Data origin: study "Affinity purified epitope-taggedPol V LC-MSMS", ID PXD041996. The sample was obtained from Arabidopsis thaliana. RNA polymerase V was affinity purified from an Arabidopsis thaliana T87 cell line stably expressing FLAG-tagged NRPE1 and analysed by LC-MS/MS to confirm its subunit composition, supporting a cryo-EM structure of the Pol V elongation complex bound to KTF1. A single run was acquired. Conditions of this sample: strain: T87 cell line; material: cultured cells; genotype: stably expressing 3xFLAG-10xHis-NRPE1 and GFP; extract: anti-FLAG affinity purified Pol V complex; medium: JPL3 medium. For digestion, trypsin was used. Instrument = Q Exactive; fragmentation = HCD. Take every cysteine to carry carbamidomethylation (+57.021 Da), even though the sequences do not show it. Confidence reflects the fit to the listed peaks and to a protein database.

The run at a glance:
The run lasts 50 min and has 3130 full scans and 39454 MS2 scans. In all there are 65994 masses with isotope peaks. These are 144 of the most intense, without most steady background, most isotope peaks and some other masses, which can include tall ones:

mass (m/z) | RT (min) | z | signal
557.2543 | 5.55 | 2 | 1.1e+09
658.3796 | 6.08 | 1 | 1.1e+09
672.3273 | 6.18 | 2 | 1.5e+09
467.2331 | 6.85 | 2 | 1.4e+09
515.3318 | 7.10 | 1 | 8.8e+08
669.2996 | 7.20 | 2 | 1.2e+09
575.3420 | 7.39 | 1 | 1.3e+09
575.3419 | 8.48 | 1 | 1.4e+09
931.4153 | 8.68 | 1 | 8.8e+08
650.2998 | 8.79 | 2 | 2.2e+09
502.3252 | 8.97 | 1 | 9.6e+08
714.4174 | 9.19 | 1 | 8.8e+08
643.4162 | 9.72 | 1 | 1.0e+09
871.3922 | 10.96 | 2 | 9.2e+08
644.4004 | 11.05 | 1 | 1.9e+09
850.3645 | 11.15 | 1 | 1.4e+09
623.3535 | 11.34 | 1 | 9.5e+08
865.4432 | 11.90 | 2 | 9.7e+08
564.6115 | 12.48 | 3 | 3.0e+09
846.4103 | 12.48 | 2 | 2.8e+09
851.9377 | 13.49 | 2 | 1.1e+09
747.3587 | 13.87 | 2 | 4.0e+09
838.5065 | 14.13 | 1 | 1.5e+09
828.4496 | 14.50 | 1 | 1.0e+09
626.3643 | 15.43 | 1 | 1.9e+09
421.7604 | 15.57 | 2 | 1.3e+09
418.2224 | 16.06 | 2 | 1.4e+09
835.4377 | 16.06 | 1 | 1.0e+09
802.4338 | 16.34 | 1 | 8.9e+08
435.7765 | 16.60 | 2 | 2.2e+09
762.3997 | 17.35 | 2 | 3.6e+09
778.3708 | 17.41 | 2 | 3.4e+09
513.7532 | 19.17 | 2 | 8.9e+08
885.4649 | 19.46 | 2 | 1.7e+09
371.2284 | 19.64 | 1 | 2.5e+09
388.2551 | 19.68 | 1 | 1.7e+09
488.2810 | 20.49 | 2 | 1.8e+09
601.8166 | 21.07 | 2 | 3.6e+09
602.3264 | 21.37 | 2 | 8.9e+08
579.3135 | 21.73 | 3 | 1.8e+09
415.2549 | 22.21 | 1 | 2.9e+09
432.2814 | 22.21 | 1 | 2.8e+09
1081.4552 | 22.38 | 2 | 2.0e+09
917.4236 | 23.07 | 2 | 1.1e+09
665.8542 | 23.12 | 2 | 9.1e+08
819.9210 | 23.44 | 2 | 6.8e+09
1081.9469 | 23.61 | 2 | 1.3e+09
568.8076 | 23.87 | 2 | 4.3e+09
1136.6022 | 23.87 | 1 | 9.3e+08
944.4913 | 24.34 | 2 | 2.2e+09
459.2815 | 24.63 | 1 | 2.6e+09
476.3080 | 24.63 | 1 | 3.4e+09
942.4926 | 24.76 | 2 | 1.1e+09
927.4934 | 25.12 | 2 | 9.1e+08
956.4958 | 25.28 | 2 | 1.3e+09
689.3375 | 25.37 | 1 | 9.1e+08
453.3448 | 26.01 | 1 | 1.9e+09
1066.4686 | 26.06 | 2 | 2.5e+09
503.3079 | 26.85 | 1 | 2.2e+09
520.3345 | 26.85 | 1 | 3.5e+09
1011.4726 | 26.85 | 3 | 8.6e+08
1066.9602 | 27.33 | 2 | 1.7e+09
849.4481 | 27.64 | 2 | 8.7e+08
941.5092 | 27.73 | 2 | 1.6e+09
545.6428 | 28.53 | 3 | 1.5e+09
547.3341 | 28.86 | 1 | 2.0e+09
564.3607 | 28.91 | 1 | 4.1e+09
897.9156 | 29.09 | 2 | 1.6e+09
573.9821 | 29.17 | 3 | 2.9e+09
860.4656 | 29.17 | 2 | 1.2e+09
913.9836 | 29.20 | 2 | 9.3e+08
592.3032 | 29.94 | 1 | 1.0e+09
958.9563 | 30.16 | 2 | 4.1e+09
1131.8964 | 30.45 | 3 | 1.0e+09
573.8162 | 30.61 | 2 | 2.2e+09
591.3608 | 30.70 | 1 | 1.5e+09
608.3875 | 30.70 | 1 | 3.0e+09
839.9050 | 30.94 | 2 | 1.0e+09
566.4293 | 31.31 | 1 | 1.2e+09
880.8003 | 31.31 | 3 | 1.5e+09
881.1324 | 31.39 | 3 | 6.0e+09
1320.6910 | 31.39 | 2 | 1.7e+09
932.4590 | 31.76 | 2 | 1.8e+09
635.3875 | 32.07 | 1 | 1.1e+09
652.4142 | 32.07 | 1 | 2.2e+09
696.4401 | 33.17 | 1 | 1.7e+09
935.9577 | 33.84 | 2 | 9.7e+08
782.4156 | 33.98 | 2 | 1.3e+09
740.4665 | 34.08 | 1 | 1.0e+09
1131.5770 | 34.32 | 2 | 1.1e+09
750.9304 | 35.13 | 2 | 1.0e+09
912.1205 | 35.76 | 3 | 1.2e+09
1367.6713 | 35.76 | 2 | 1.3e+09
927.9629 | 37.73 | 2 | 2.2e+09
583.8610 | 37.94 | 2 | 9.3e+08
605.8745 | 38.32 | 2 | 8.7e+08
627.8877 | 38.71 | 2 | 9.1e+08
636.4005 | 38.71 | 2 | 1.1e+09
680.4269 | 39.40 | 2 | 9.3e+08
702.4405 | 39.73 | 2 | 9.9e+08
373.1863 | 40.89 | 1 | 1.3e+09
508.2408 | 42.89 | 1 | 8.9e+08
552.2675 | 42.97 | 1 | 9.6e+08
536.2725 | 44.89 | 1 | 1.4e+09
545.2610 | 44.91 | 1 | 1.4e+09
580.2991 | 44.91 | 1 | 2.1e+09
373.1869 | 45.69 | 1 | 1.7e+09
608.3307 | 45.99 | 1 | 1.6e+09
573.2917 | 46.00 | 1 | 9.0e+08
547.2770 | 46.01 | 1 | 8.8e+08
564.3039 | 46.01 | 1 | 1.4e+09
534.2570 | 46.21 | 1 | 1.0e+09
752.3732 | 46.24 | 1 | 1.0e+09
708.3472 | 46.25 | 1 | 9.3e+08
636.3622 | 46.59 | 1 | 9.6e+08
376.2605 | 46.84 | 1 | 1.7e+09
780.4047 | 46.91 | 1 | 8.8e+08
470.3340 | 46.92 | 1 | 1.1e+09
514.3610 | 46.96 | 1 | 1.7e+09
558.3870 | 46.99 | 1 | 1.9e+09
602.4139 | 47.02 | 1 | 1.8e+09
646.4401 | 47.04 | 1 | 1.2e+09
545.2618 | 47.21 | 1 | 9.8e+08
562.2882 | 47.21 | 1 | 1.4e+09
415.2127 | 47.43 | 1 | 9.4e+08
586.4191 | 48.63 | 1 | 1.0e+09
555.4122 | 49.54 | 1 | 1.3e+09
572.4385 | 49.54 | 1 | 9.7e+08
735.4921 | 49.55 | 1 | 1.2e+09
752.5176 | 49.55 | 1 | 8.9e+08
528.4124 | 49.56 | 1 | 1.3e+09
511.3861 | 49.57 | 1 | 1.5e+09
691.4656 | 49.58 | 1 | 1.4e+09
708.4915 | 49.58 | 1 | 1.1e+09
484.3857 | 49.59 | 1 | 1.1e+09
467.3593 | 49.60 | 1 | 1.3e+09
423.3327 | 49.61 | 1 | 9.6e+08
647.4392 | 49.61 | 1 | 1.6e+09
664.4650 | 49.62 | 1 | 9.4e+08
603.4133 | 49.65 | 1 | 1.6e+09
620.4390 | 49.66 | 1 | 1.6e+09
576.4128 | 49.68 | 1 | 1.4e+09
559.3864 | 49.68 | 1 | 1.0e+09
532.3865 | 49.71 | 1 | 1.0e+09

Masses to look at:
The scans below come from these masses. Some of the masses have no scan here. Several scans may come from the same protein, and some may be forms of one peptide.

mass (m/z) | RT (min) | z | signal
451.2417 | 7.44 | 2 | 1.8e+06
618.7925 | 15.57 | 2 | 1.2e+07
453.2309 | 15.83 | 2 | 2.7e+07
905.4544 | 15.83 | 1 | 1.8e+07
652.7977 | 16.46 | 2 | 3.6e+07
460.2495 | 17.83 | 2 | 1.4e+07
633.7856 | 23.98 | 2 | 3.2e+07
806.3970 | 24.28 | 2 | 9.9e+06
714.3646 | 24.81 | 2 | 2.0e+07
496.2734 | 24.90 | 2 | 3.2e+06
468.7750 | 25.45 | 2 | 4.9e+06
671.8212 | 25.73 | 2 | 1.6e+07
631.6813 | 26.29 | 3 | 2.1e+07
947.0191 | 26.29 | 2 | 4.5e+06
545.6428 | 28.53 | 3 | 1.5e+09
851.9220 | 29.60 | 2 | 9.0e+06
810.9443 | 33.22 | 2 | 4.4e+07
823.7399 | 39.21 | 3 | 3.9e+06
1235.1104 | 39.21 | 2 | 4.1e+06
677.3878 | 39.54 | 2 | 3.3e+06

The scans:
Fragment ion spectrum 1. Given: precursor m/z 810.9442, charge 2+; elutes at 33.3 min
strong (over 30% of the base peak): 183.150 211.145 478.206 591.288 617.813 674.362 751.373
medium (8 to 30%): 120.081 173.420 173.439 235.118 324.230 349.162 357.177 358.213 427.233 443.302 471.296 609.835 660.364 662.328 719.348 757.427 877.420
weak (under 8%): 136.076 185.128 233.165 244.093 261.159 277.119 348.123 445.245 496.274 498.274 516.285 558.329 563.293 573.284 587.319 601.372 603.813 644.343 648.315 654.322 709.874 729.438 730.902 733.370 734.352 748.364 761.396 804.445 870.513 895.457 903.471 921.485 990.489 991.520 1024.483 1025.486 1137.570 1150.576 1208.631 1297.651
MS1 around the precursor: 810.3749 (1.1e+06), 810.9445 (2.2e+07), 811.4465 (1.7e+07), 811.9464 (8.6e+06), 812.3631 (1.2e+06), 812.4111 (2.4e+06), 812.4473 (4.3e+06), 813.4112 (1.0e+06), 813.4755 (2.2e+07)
Rank 1: IPLFSAAGLPHNEIAA, firm
Labelled peaks: {"120.081": "imm F", "183.150": "a2+", "185.128": "int IA", "211.145": "b2+", "233.165": "int LF-CO", "235.118": "int PH", "244.093": "int NE", "261.159": "int LF", "324.230": "b3+", "349.162": "int PHN", "357.177": "int NEI", "358.213": "int PLF", "443.302": "a4+", "445.245": "int PLFS", "471.296": "b4+", "478.206": "int PHNE", "516.285": "int PLFSA", "558.329": "b5+", "587.319": "int PLFSAA", "591.288": "int PHNEI", "609.835": "b12++", "654.322": "y6+", "662.328": "int PHNEIA", "674.362": "b13++", "730.902": "b14++", "733.370": "y7-H2O+", "734.352": "y7-NH3+", "751.373": "y7+", "757.427": "b8+", "870.513": "b9+", "903.471": "y9-H2O+", "921.485": "y9+", "1150.576": "y12+", "1297.651": "y13+"}

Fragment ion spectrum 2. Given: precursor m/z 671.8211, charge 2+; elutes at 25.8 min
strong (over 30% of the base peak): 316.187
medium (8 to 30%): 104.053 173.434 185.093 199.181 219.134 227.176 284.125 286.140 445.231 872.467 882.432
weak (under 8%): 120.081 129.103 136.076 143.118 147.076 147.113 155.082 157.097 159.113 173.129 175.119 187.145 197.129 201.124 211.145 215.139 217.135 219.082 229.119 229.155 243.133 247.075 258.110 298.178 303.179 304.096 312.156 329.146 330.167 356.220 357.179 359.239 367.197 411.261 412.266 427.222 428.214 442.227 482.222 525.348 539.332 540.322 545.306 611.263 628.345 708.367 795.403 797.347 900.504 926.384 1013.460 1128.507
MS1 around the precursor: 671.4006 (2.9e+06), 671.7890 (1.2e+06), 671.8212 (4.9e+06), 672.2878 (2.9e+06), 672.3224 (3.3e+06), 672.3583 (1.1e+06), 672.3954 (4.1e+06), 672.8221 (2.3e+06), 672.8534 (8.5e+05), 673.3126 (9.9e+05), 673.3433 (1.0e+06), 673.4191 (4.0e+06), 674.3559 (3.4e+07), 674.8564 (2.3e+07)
Rank 1: LTDMSSYADALR, firm
Labelled peaks: {"104.053": "imm M", "136.076": "imm Y", "175.119": "y1+", "187.145": "a2+", "197.129": "b2-H2O+", "215.139": "b2+", "312.156": "b3-H2O+", "330.167": "b3+", "359.239": "y3+", "545.306": "y5+", "708.367": "y6+", "795.403": "y7+", "882.432": "y8+", "1128.507": "y10+"}

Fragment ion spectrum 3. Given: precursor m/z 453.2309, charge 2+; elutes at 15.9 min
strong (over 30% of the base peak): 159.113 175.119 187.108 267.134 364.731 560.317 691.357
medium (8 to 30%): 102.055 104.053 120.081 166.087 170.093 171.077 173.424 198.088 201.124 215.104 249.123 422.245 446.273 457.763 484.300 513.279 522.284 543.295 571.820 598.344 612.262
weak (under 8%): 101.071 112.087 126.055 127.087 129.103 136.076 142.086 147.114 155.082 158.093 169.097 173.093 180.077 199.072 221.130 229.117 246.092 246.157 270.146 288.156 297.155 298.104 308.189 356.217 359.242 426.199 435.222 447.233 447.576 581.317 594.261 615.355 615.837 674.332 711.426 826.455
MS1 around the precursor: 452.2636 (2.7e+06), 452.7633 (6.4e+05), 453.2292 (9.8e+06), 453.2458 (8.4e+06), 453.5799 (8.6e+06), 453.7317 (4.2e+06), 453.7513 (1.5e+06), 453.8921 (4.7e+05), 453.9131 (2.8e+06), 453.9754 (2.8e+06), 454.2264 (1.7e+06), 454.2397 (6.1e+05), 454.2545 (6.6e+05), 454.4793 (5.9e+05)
Rank 1: DVMNSIAR, firm
Labelled peaks: {"104.053": "imm M", "112.087": "imm R-NH3", "158.093": "y1-NH3+", "175.119": "y1+", "187.108": "a2+", "215.104": "b2+", "246.157": "y2+", "359.242": "y3+", "446.273": "y4+", "543.295": "y5-NH3+", "560.317": "y5+", "674.332": "y6-NH3+", "691.357": "y6+"}

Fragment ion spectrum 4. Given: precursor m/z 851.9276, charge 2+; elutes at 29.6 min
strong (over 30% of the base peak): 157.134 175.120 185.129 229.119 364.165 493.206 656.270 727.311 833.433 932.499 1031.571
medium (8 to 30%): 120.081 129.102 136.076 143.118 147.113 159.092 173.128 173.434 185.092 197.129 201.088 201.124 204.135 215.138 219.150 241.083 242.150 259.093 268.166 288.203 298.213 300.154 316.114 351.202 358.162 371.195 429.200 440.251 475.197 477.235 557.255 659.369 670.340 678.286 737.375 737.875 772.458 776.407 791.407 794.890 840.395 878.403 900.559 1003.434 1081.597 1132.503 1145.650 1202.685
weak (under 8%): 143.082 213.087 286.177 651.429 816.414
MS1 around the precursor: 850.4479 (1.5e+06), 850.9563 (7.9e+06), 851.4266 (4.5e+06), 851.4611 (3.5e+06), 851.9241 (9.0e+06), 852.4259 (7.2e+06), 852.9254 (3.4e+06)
Rank 1: IALTTAEYLAYECGK, firm
Labelled peaks: {"129.102": "y1-H2O+", "136.076": "imm Y", "147.113": "y1+", "157.134": "a2+", "185.129": "b2+", "204.135": "y2+", "268.166": "int ALT-H2O", "286.177": "int ALT", "298.213": "b3+", "364.165": "y3+", "475.197": "y4-H2O+", "477.235": "int AEYL", "493.206": "y4+", "656.270": "y5+", "727.311": "y6+", "840.395": "y7+", "1132.503": "y9+"}

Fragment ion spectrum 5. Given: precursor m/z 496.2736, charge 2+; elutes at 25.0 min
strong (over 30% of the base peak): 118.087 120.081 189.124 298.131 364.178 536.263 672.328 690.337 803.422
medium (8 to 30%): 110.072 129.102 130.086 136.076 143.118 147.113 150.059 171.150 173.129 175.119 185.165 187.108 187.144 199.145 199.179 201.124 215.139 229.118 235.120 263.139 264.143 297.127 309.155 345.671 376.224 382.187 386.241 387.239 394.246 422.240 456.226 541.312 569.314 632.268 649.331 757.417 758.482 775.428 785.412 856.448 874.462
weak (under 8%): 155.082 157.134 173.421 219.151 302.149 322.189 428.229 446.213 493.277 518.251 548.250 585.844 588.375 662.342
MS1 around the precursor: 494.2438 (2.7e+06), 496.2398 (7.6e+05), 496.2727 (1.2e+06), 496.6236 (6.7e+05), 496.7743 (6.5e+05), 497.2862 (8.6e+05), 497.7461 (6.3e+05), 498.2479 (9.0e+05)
Rank 1: HPFPGPGLAV, firm
Labelled peaks: {"110.072": "imm H", "118.087": "y1+", "120.081": "imm F", "155.082": "int PG", "189.124": "y2+", "235.120": "b2+", "302.149": "int FPG", "309.155": "int PGPG", "345.671": "b7++", "364.178": "b3-H2O+", "382.187": "b3+", "422.240": "int PGPGL", "493.277": "int PGPGLA", "518.251": "b5-H2O+", "536.263": "b5+", "662.342": "a7+", "672.328": "b7-H2O+", "690.337": "b7+", "775.428": "a8+", "785.412": "b8-H2O+", "803.422": "b8+", "856.448": "b9-H2O+", "874.462": "b9+"}

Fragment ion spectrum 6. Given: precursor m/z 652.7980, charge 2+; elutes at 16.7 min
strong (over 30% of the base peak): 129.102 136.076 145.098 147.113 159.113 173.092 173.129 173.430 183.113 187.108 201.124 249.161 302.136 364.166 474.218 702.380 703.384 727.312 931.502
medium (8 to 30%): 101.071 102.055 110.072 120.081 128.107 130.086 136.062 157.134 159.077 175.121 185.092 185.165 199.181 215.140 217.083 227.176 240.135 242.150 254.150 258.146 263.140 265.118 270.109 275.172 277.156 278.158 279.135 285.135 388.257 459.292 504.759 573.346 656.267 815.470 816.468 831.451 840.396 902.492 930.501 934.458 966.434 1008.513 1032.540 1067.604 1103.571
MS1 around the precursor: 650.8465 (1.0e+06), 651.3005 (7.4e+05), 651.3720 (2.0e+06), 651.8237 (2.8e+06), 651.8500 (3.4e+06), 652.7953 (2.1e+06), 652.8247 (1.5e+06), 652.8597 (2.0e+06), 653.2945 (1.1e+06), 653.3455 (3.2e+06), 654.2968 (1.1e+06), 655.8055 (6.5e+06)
Against scan 4, the neutral mass is about 398.26 Da lighter. The peaks in common include scan 4's y1+, y3+, y5+, y6+ and y7+.
Rank 1: TAEYLAYECGK, firm
Labelled peaks: {"102.055": "imm E", "129.102": "y1-H2O+", "130.086": "y1-NH3+", "136.076": "imm Y", "145.098": "a2+", "147.113": "y1+", "173.092": "b2+", "187.108": "y2-NH3+", "302.136": "b3+", "364.166": "y3+", "656.267": "y5+", "727.312": "y6+", "840.396": "y7+"}

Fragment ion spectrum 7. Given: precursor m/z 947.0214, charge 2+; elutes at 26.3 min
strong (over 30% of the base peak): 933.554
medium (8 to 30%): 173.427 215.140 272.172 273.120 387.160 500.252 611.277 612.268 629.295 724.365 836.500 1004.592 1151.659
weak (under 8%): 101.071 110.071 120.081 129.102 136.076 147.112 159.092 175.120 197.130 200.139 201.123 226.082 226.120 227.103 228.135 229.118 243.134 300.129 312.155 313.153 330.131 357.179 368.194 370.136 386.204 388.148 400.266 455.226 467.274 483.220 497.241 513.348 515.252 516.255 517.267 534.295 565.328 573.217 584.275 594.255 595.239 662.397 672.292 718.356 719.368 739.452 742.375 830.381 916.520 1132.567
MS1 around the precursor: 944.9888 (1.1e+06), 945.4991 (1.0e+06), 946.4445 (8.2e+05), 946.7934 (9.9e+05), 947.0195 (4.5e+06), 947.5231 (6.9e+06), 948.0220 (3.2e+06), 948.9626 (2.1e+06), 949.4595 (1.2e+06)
Rank 1: EISGQNIFAPPPEIKPR, firm
Labelled peaks: {"101.071": "imm Q", "120.081": "imm F", "175.120": "y1+", "200.139": "int NI-CO", "201.123": "int IS", "215.140": "a2+", "227.103": "int PE", "228.135": "int NI", "243.134": "b2+", "272.172": "y2+", "273.120": "int SGQ", "300.129": "int GQN", "312.155": "b3-H2O+", "386.204": "int ISGQ", "400.266": "y3+", "467.274": "y8++", "497.241": "b5-H2O+", "513.348": "y4+", "515.252": "b5+", "534.295": "int PPPEI", "611.277": "b6-H2O+", "612.268": "b6-NH3+", "629.295": "b6+", "724.365": "b7-H2O+", "739.452": "y6+", "742.375": "b7+", "836.500": "y7+", "916.520": "y8-NH3+", "933.554": "y8+", "1004.592": "y9+", "1151.659": "y10+"}

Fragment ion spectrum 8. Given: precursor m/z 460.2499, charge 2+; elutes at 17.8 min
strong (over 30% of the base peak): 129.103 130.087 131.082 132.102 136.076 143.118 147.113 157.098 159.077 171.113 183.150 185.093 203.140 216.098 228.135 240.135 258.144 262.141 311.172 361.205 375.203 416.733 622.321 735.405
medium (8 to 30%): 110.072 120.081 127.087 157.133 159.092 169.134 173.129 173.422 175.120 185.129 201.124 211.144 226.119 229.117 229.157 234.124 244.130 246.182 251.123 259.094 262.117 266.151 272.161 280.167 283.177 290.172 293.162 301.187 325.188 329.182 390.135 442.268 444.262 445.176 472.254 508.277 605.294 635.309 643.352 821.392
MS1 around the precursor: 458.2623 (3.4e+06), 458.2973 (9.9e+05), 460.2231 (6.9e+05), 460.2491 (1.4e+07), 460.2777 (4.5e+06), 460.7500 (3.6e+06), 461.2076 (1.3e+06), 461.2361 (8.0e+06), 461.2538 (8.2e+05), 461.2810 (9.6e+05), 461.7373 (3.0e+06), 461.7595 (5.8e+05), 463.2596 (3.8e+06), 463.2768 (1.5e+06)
Rank 1: SPINFVDK, firm
Labelled peaks: {"120.081": "imm F", "129.103": "y1-H2O+", "130.087": "y1-NH3+", "147.113": "y1+", "157.098": "a2+", "185.093": "b2+", "244.130": "y2-H2O+", "262.141": "y2+", "280.167": "b3-H2O+", "325.188": "int PIN", "361.205": "y3+", "375.203": "int INF", "416.733": "y7++", "472.254": "int PINF", "508.277": "y4+", "605.294": "y5-NH3+", "622.321": "y5+", "735.405": "y6+"}

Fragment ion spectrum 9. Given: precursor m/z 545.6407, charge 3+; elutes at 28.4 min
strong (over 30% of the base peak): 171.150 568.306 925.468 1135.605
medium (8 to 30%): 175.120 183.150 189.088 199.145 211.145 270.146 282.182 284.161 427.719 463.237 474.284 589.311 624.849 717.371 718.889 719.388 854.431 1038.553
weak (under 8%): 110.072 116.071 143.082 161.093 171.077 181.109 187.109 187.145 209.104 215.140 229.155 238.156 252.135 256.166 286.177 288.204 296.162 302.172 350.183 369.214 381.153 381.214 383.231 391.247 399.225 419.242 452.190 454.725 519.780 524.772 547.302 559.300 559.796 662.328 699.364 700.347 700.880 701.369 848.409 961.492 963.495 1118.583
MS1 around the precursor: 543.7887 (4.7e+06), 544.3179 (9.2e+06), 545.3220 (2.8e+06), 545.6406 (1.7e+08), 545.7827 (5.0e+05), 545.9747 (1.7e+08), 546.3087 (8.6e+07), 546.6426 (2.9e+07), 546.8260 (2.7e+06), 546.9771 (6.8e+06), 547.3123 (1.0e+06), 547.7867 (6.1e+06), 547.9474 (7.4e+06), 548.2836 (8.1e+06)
Rank 1: unassigned

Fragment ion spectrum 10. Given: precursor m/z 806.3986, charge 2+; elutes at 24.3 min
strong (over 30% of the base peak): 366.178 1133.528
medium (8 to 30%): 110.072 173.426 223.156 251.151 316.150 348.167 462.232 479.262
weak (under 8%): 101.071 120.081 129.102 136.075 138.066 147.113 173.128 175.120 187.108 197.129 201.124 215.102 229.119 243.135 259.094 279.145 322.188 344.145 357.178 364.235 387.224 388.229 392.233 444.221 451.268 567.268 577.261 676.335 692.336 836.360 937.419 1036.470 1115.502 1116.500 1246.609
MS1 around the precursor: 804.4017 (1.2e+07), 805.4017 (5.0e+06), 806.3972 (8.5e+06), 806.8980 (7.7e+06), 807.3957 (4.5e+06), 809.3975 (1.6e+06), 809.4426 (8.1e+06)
Rank 1: DLHLPVTCVDASER, firm
Labelled peaks: {"110.072": "imm H", "175.120": "y1+", "187.108": "int VD-CO", "197.129": "int PV", "201.124": "a2+", "215.102": "int VD", "223.156": "int LH-CO", "229.119": "b2+", "251.151": "int LH", "348.167": "b3-H2O+", "364.235": "int LHL", "366.178": "b3+", "444.221": "y4-H2O+", "451.268": "a4+", "462.232": "y4+", "479.262": "b4+", "567.268": "y10++", "577.261": "y5+", "676.335": "y6+", "692.336": "y12++", "836.360": "y7+", "1036.470": "y9+", "1116.500": "y10-NH3+", "1133.528": "y10+", "1246.609": "y11+"}

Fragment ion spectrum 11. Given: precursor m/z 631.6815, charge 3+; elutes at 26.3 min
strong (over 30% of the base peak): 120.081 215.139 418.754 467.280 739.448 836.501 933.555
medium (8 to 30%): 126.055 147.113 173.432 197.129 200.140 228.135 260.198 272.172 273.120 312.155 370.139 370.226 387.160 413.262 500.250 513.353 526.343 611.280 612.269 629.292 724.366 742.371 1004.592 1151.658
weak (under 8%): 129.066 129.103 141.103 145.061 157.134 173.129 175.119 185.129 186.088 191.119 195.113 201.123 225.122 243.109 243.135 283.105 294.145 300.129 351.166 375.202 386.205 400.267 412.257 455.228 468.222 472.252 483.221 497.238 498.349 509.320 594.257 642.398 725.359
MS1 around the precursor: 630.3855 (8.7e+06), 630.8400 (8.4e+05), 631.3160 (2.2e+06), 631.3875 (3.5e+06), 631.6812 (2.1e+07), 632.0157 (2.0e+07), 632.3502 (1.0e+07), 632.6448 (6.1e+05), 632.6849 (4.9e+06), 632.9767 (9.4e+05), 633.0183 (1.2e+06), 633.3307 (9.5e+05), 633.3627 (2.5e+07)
The same neutral mass as scan 7, in a different charge state and at about the same time. The peaks in common include that scan's y3+, y4+, y6+, y7+, y8+, y8++, y9+ and y10+.
Rank 1: EISGQNIFAPPPEIKPR, firm
Labelled peaks: {"120.081": "imm F", "145.061": "int SG", "173.129": "int IS-CO", "175.119": "y1+", "186.088": "int GQ", "195.113": "int PP", "200.140": "int NI-CO", "201.123": "int IS", "215.139": "a2+", "225.122": "b2-H2O+", "228.135": "int NI", "243.109": "int QN", "243.135": "b2+", "272.172": "y2+", "273.120": "int SGQ", "300.129": "int GQN", "312.155": "b3-H2O+", "370.226": "y6++", "375.202": "int NIF", "386.205": "int ISGQ", "387.160": "int SGQN", "400.267": "y3+", "418.754": "y7++", "467.280": "y8++", "497.238": "b5-H2O+", "513.353": "y4+", "611.280": "b6-H2O+", "612.269": "b6-NH3+", "629.292": "b6+", "642.398": "y5+", "724.366": "b7-H2O+", "739.448": "y6+", "742.371": "b7+", "836.501": "y7+", "933.555": "y8+", "1004.592": "y9+", "1151.658": "y10+"}

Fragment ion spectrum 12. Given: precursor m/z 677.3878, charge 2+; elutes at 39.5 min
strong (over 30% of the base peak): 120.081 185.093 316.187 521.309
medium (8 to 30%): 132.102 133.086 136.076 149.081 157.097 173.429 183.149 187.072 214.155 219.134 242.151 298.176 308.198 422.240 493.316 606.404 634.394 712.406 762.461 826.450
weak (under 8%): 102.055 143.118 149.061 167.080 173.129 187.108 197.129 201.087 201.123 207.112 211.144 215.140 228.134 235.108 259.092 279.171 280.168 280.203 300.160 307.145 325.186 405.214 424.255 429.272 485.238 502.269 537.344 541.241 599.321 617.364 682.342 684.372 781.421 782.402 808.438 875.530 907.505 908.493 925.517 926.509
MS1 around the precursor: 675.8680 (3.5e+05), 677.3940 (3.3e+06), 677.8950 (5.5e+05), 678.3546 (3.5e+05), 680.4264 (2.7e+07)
Rank 1: QIYPPINVLPSL, good
Labelled peaks: {"132.102": "y1+", "136.076": "imm Y", "201.123": "y2-H2O+", "214.155": "a2+", "219.134": "y2+", "242.151": "b2+", "298.176": "y3-H2O+", "308.198": "int PPI", "316.187": "y3+", "325.186": "int PIN", "405.214": "b3+", "422.240": "int PPIN", "424.255": "int PINV", "429.272": "y4+", "485.238": "b4-NH3+", "502.269": "b4+", "521.309": "int PPINV", "537.344": "int PINVL", "599.321": "b5+", "634.394": "int PPINVL", "712.406": "b6+", "808.438": "b7-H2O+", "826.450": "b7+", "907.505": "b8-H2O+", "908.493": "b8-NH3+", "925.517": "b8+"}

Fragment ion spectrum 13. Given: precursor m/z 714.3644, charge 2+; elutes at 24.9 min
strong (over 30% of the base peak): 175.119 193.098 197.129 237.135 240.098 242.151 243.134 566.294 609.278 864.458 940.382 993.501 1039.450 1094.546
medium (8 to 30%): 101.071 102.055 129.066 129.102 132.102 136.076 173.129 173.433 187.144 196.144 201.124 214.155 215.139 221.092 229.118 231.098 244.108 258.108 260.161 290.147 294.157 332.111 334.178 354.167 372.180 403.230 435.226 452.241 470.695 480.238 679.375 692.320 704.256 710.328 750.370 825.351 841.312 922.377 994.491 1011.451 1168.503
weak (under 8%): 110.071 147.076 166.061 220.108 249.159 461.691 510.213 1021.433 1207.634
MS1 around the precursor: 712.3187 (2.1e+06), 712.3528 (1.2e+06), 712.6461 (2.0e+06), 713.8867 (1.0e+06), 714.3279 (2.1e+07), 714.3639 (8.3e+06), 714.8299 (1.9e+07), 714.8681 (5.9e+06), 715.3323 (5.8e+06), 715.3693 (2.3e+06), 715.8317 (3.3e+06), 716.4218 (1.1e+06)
Rank 1: GYITEGQIYIDR, firm
Labelled peaks: {"101.071": "imm Q", "102.055": "imm E", "136.076": "imm Y", "175.119": "y1+", "193.098": "a2+", "221.092": "b2+", "290.147": "y2+", "334.178": "b3+", "403.230": "y3+", "435.226": "b4+", "566.294": "y4+", "679.375": "y5+", "864.458": "y7+", "993.501": "y8+", "1094.546": "y9+", "1207.634": "y10+"}

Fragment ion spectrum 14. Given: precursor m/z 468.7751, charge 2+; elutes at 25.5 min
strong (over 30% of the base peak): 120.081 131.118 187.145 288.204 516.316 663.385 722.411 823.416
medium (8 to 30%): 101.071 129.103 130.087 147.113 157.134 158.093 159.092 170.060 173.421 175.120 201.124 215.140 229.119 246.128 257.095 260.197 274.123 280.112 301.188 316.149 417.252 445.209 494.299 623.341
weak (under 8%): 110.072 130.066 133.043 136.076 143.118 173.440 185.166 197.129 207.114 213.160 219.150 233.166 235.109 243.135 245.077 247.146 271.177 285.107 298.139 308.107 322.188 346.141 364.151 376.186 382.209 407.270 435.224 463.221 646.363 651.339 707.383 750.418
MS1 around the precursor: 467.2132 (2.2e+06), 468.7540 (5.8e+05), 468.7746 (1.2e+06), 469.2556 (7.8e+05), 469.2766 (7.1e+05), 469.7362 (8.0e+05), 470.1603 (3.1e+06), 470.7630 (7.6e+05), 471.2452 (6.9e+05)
Rank 1: TLVESFIK, firm
Labelled peaks: {"120.081": "imm F", "129.103": "y1-H2O+", "130.087": "y1-NH3+", "147.113": "y1+", "187.145": "a2+", "197.129": "b2-H2O+", "215.140": "b2+", "260.197": "y2+", "298.139": "int VES-H2O", "316.149": "int VES", "346.141": "int ESF-H2O", "364.151": "int ESF", "407.270": "y3+", "463.221": "int VESF", "494.299": "y4+", "623.341": "y5+", "722.411": "y6+"}

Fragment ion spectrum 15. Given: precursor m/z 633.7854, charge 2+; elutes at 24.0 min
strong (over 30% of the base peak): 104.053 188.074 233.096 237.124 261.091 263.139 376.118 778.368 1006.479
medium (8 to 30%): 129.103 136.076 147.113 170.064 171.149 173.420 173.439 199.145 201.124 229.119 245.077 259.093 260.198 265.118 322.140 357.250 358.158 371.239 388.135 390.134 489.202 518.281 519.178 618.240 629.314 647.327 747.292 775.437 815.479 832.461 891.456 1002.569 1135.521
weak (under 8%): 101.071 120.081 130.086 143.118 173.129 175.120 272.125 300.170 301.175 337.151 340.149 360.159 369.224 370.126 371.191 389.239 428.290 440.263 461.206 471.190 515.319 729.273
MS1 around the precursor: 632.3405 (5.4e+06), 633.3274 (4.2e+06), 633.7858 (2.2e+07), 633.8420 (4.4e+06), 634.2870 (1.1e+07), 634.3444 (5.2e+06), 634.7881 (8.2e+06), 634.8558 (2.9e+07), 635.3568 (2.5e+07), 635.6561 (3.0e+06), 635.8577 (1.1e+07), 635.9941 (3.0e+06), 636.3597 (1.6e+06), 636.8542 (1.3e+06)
Rank 1: MEDLMEEEIK, firm
Labelled peaks: {"104.053": "imm M", "129.103": "y1-H2O+", "130.086": "y1-NH3+", "147.113": "y1+", "201.124": "int DL-CO", "229.119": "int DL", "233.096": "a2+", "245.077": "int ED", "259.093": "int EE", "260.198": "y2+", "261.091": "b2+", "360.159": "int DLM", "370.126": "int EEE-H2O", "376.118": "b3+", "388.135": "int EEE", "389.239": "y3+", "390.134": "int MEE", "461.206": "a4+", "471.190": "b4-H2O+", "489.202": "b4+", "518.281": "y4+", "519.178": "int MEEE", "629.314": "y5-H2O+", "647.327": "y5+", "778.368": "y6+", "891.456": "y7+", "1006.479": "y8+", "1135.521": "y9+"}

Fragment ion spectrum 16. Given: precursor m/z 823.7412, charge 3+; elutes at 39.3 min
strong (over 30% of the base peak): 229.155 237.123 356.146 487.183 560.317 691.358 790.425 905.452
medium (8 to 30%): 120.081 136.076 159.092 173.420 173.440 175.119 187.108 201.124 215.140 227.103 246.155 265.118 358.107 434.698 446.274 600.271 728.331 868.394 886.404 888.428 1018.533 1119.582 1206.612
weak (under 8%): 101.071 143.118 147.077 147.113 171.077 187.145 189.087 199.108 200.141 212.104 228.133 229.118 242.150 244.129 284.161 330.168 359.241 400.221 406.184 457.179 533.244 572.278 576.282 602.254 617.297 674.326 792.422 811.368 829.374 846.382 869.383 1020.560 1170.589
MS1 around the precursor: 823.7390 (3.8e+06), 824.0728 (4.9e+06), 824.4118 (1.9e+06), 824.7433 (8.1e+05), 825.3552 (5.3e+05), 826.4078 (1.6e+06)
Compared with scan 3, the neutral mass is about 1563.75 Da heavier. The peaks in common include that scan's y1+, y2+, y3+, y4+, y5+ and y6+.
Rank 1: TYPEEMIQTGISTIDVMNSIAR, firm
Labelled peaks: {"101.071": "imm Q", "136.076": "imm Y", "171.077": "int ST-H2O", "175.119": "y1+", "187.145": "int TI-CO", "189.087": "int ST", "199.108": "int PE-CO", "201.124": "int IS", "215.140": "int TI", "227.103": "int PE", "229.118": "int ID", "237.123": "a2+", "242.150": "int IQ", "246.155": "y2+", "265.118": "b2+", "330.168": "int TID", "356.146": "int PEE", "359.241": "y3+", "400.221": "int IQTG", "446.274": "y4+", "487.183": "int PEEM", "560.317": "y5+", "600.271": "int PEEMI", "674.326": "y6-NH3+", "691.358": "y6+", "728.331": "int PEEMIQ", "790.425": "y7+", "888.428": "y8-NH3+", "905.452": "y8+", "1018.533": "y9+", "1119.582": "y10+", "1206.612": "y11+"}

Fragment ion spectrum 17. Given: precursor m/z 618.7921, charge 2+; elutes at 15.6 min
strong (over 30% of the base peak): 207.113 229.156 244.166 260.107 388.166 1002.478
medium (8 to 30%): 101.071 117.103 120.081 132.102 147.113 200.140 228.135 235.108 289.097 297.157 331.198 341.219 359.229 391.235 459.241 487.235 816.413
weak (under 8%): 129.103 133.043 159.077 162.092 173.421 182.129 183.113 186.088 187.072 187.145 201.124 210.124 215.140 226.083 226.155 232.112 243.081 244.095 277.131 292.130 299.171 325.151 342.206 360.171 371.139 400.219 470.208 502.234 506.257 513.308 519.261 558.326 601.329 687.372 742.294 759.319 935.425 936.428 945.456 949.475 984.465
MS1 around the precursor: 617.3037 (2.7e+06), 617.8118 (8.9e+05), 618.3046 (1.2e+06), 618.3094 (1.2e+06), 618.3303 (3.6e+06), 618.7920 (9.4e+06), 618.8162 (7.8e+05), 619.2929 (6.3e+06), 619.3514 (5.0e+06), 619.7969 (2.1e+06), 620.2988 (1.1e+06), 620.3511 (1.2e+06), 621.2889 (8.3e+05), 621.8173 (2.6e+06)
Rank 1: SFGEEENLSPK, firm
Labelled peaks: {"120.081": "imm F", "129.103": "y1-H2O+", "147.113": "y1+", "207.113": "a2+", "226.155": "y2-H2O+", "235.108": "b2+", "244.166": "y2+", "292.130": "b3+", "331.198": "y3+", "558.326": "y5+", "687.372": "y6+", "816.413": "y7+", "945.456": "y8+", "984.465": "y9-H2O+", "1002.478": "y9+"}

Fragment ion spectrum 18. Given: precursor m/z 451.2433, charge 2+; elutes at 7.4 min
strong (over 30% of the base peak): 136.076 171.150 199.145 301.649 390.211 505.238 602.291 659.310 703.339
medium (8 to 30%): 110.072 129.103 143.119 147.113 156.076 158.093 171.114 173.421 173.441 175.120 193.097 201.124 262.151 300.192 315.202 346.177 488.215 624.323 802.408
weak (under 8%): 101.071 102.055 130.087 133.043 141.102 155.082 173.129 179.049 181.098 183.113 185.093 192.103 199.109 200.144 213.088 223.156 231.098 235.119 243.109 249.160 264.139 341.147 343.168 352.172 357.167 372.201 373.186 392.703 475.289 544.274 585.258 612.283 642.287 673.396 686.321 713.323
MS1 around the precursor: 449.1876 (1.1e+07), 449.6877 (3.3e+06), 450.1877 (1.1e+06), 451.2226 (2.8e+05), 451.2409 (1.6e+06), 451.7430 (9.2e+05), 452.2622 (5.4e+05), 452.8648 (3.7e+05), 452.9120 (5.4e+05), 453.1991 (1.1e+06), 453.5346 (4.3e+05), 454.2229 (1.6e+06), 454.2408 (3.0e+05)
Rank 1: VVTPDQSR, firm
Labelled peaks: {"101.071": "imm Q", "158.093": "y1-NH3+", "171.114": "int TP-CO", "171.150": "a2+", "173.129": "int VT-CO", "175.120": "y1+", "181.098": "int TP-H2O", "183.113": "int VT-H2O", "185.093": "int PD-CO", "199.109": "int TP", "199.145": "b2+", "201.124": "int VT", "213.088": "int PD", "262.151": "y2+", "300.192": "b3+", "301.649": "y5++", "341.147": "int PDQ", "343.168": "y6-H2O++", "352.172": "y6++", "372.201": "y3-H2O+", "373.186": "y3-NH3+", "390.211": "y3+", "392.703": "y7-H2O++", "488.215": "y4-NH3+", "505.238": "y4+", "602.291": "y5+", "703.339": "y6+", "802.408": "y7+"}

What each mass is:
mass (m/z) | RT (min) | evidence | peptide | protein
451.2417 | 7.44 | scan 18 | VVTPDQSR | MAB16.20
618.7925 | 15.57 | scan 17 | SFGEEENLSPK | N-lysine methyltransferase (F4IA48)
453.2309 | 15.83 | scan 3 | DVMNSIAR | VHA-B3 (or a close relative)
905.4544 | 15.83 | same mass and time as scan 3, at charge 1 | DVMNSIAR | VHA-B3 (or a close relative)
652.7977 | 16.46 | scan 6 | TAEYLAYECGK | VHA-B3 (or a close relative)
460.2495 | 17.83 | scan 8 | SPINFVDK | MAB16.20
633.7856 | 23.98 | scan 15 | MEDLMEEEIK | GMP synthase [glutamine-hydrolyzing] (Q9CAD1)
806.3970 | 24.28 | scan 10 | DLHLPVTCVDASER | GMP synthase [glutamine-hydrolyzing] (Q9CAD1)
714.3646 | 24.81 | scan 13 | GYITEGQIYIDR | VHA-B3 (or a close relative)
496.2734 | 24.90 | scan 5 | HPFPGPGLAV | GMP synthase [glutamine-hydrolyzing] (Q9CAD1)
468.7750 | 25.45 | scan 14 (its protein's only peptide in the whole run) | TLVESFIK | very-long-chain 3-oxoacyl-CoA synthase (A0A7G2ES50) (rests on one peptide)
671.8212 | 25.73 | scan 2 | LTDMSSYADALR | VHA-B3 (or a close relative)
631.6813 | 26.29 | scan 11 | EISGQNIFAPPPEIKPR | N-lysine methyltransferase (F4IA48)
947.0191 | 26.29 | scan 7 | EISGQNIFAPPPEIKPR | N-lysine methyltransferase (F4IA48)
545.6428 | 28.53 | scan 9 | not assigned | -
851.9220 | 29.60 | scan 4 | IALTTAEYLAYECGK | VHA-B3 (or a close relative)
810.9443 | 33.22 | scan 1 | IPLFSAAGLPHNEIAA | VHA-B3 (or a close relative)
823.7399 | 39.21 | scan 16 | TYPEEMIQTGISTIDVMNSIAR | VHA-B3 (or a close relative)
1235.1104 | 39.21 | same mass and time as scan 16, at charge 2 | TYPEEMIQTGISTIDVMNSIAR | VHA-B3 (or a close relative)
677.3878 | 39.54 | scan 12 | QIYPPINVLPSL | VHA-B3 (or a close relative)

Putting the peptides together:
- Scans 1, 2, 3, 4, 6, 12, 13 and 16: 8 peptides of V-type proton ATPase subunit B3 (VHA-B3, Q8W4E2). These scans cover residues 136-157, 161-176, 254-268, 274-285, 347-358 and 364-375 of its 487 residues. Each could also come from a close relative.
- Scans 5, 10 and 15: 3 peptides of GMP synthase [glutamine-hydrolyzing] (At1g63660, Q9CAD1). These scans cover residues 209-218, 280-293 and 409-418 of its 534 residues.
- Scans 7, 11 and 17: 2 peptides of N-lysine methyltransferase (At1g78150, F4IA48). These scans cover residues 138-148 and 185-201 of its 303 residues.
- Scans 8 and 18: 2 peptides of Alpha/beta-Hydrolases superfamily protein (MAB16.20, F4K2Y3). These scans cover residues 636-643 and 658-665 of its 730 residues.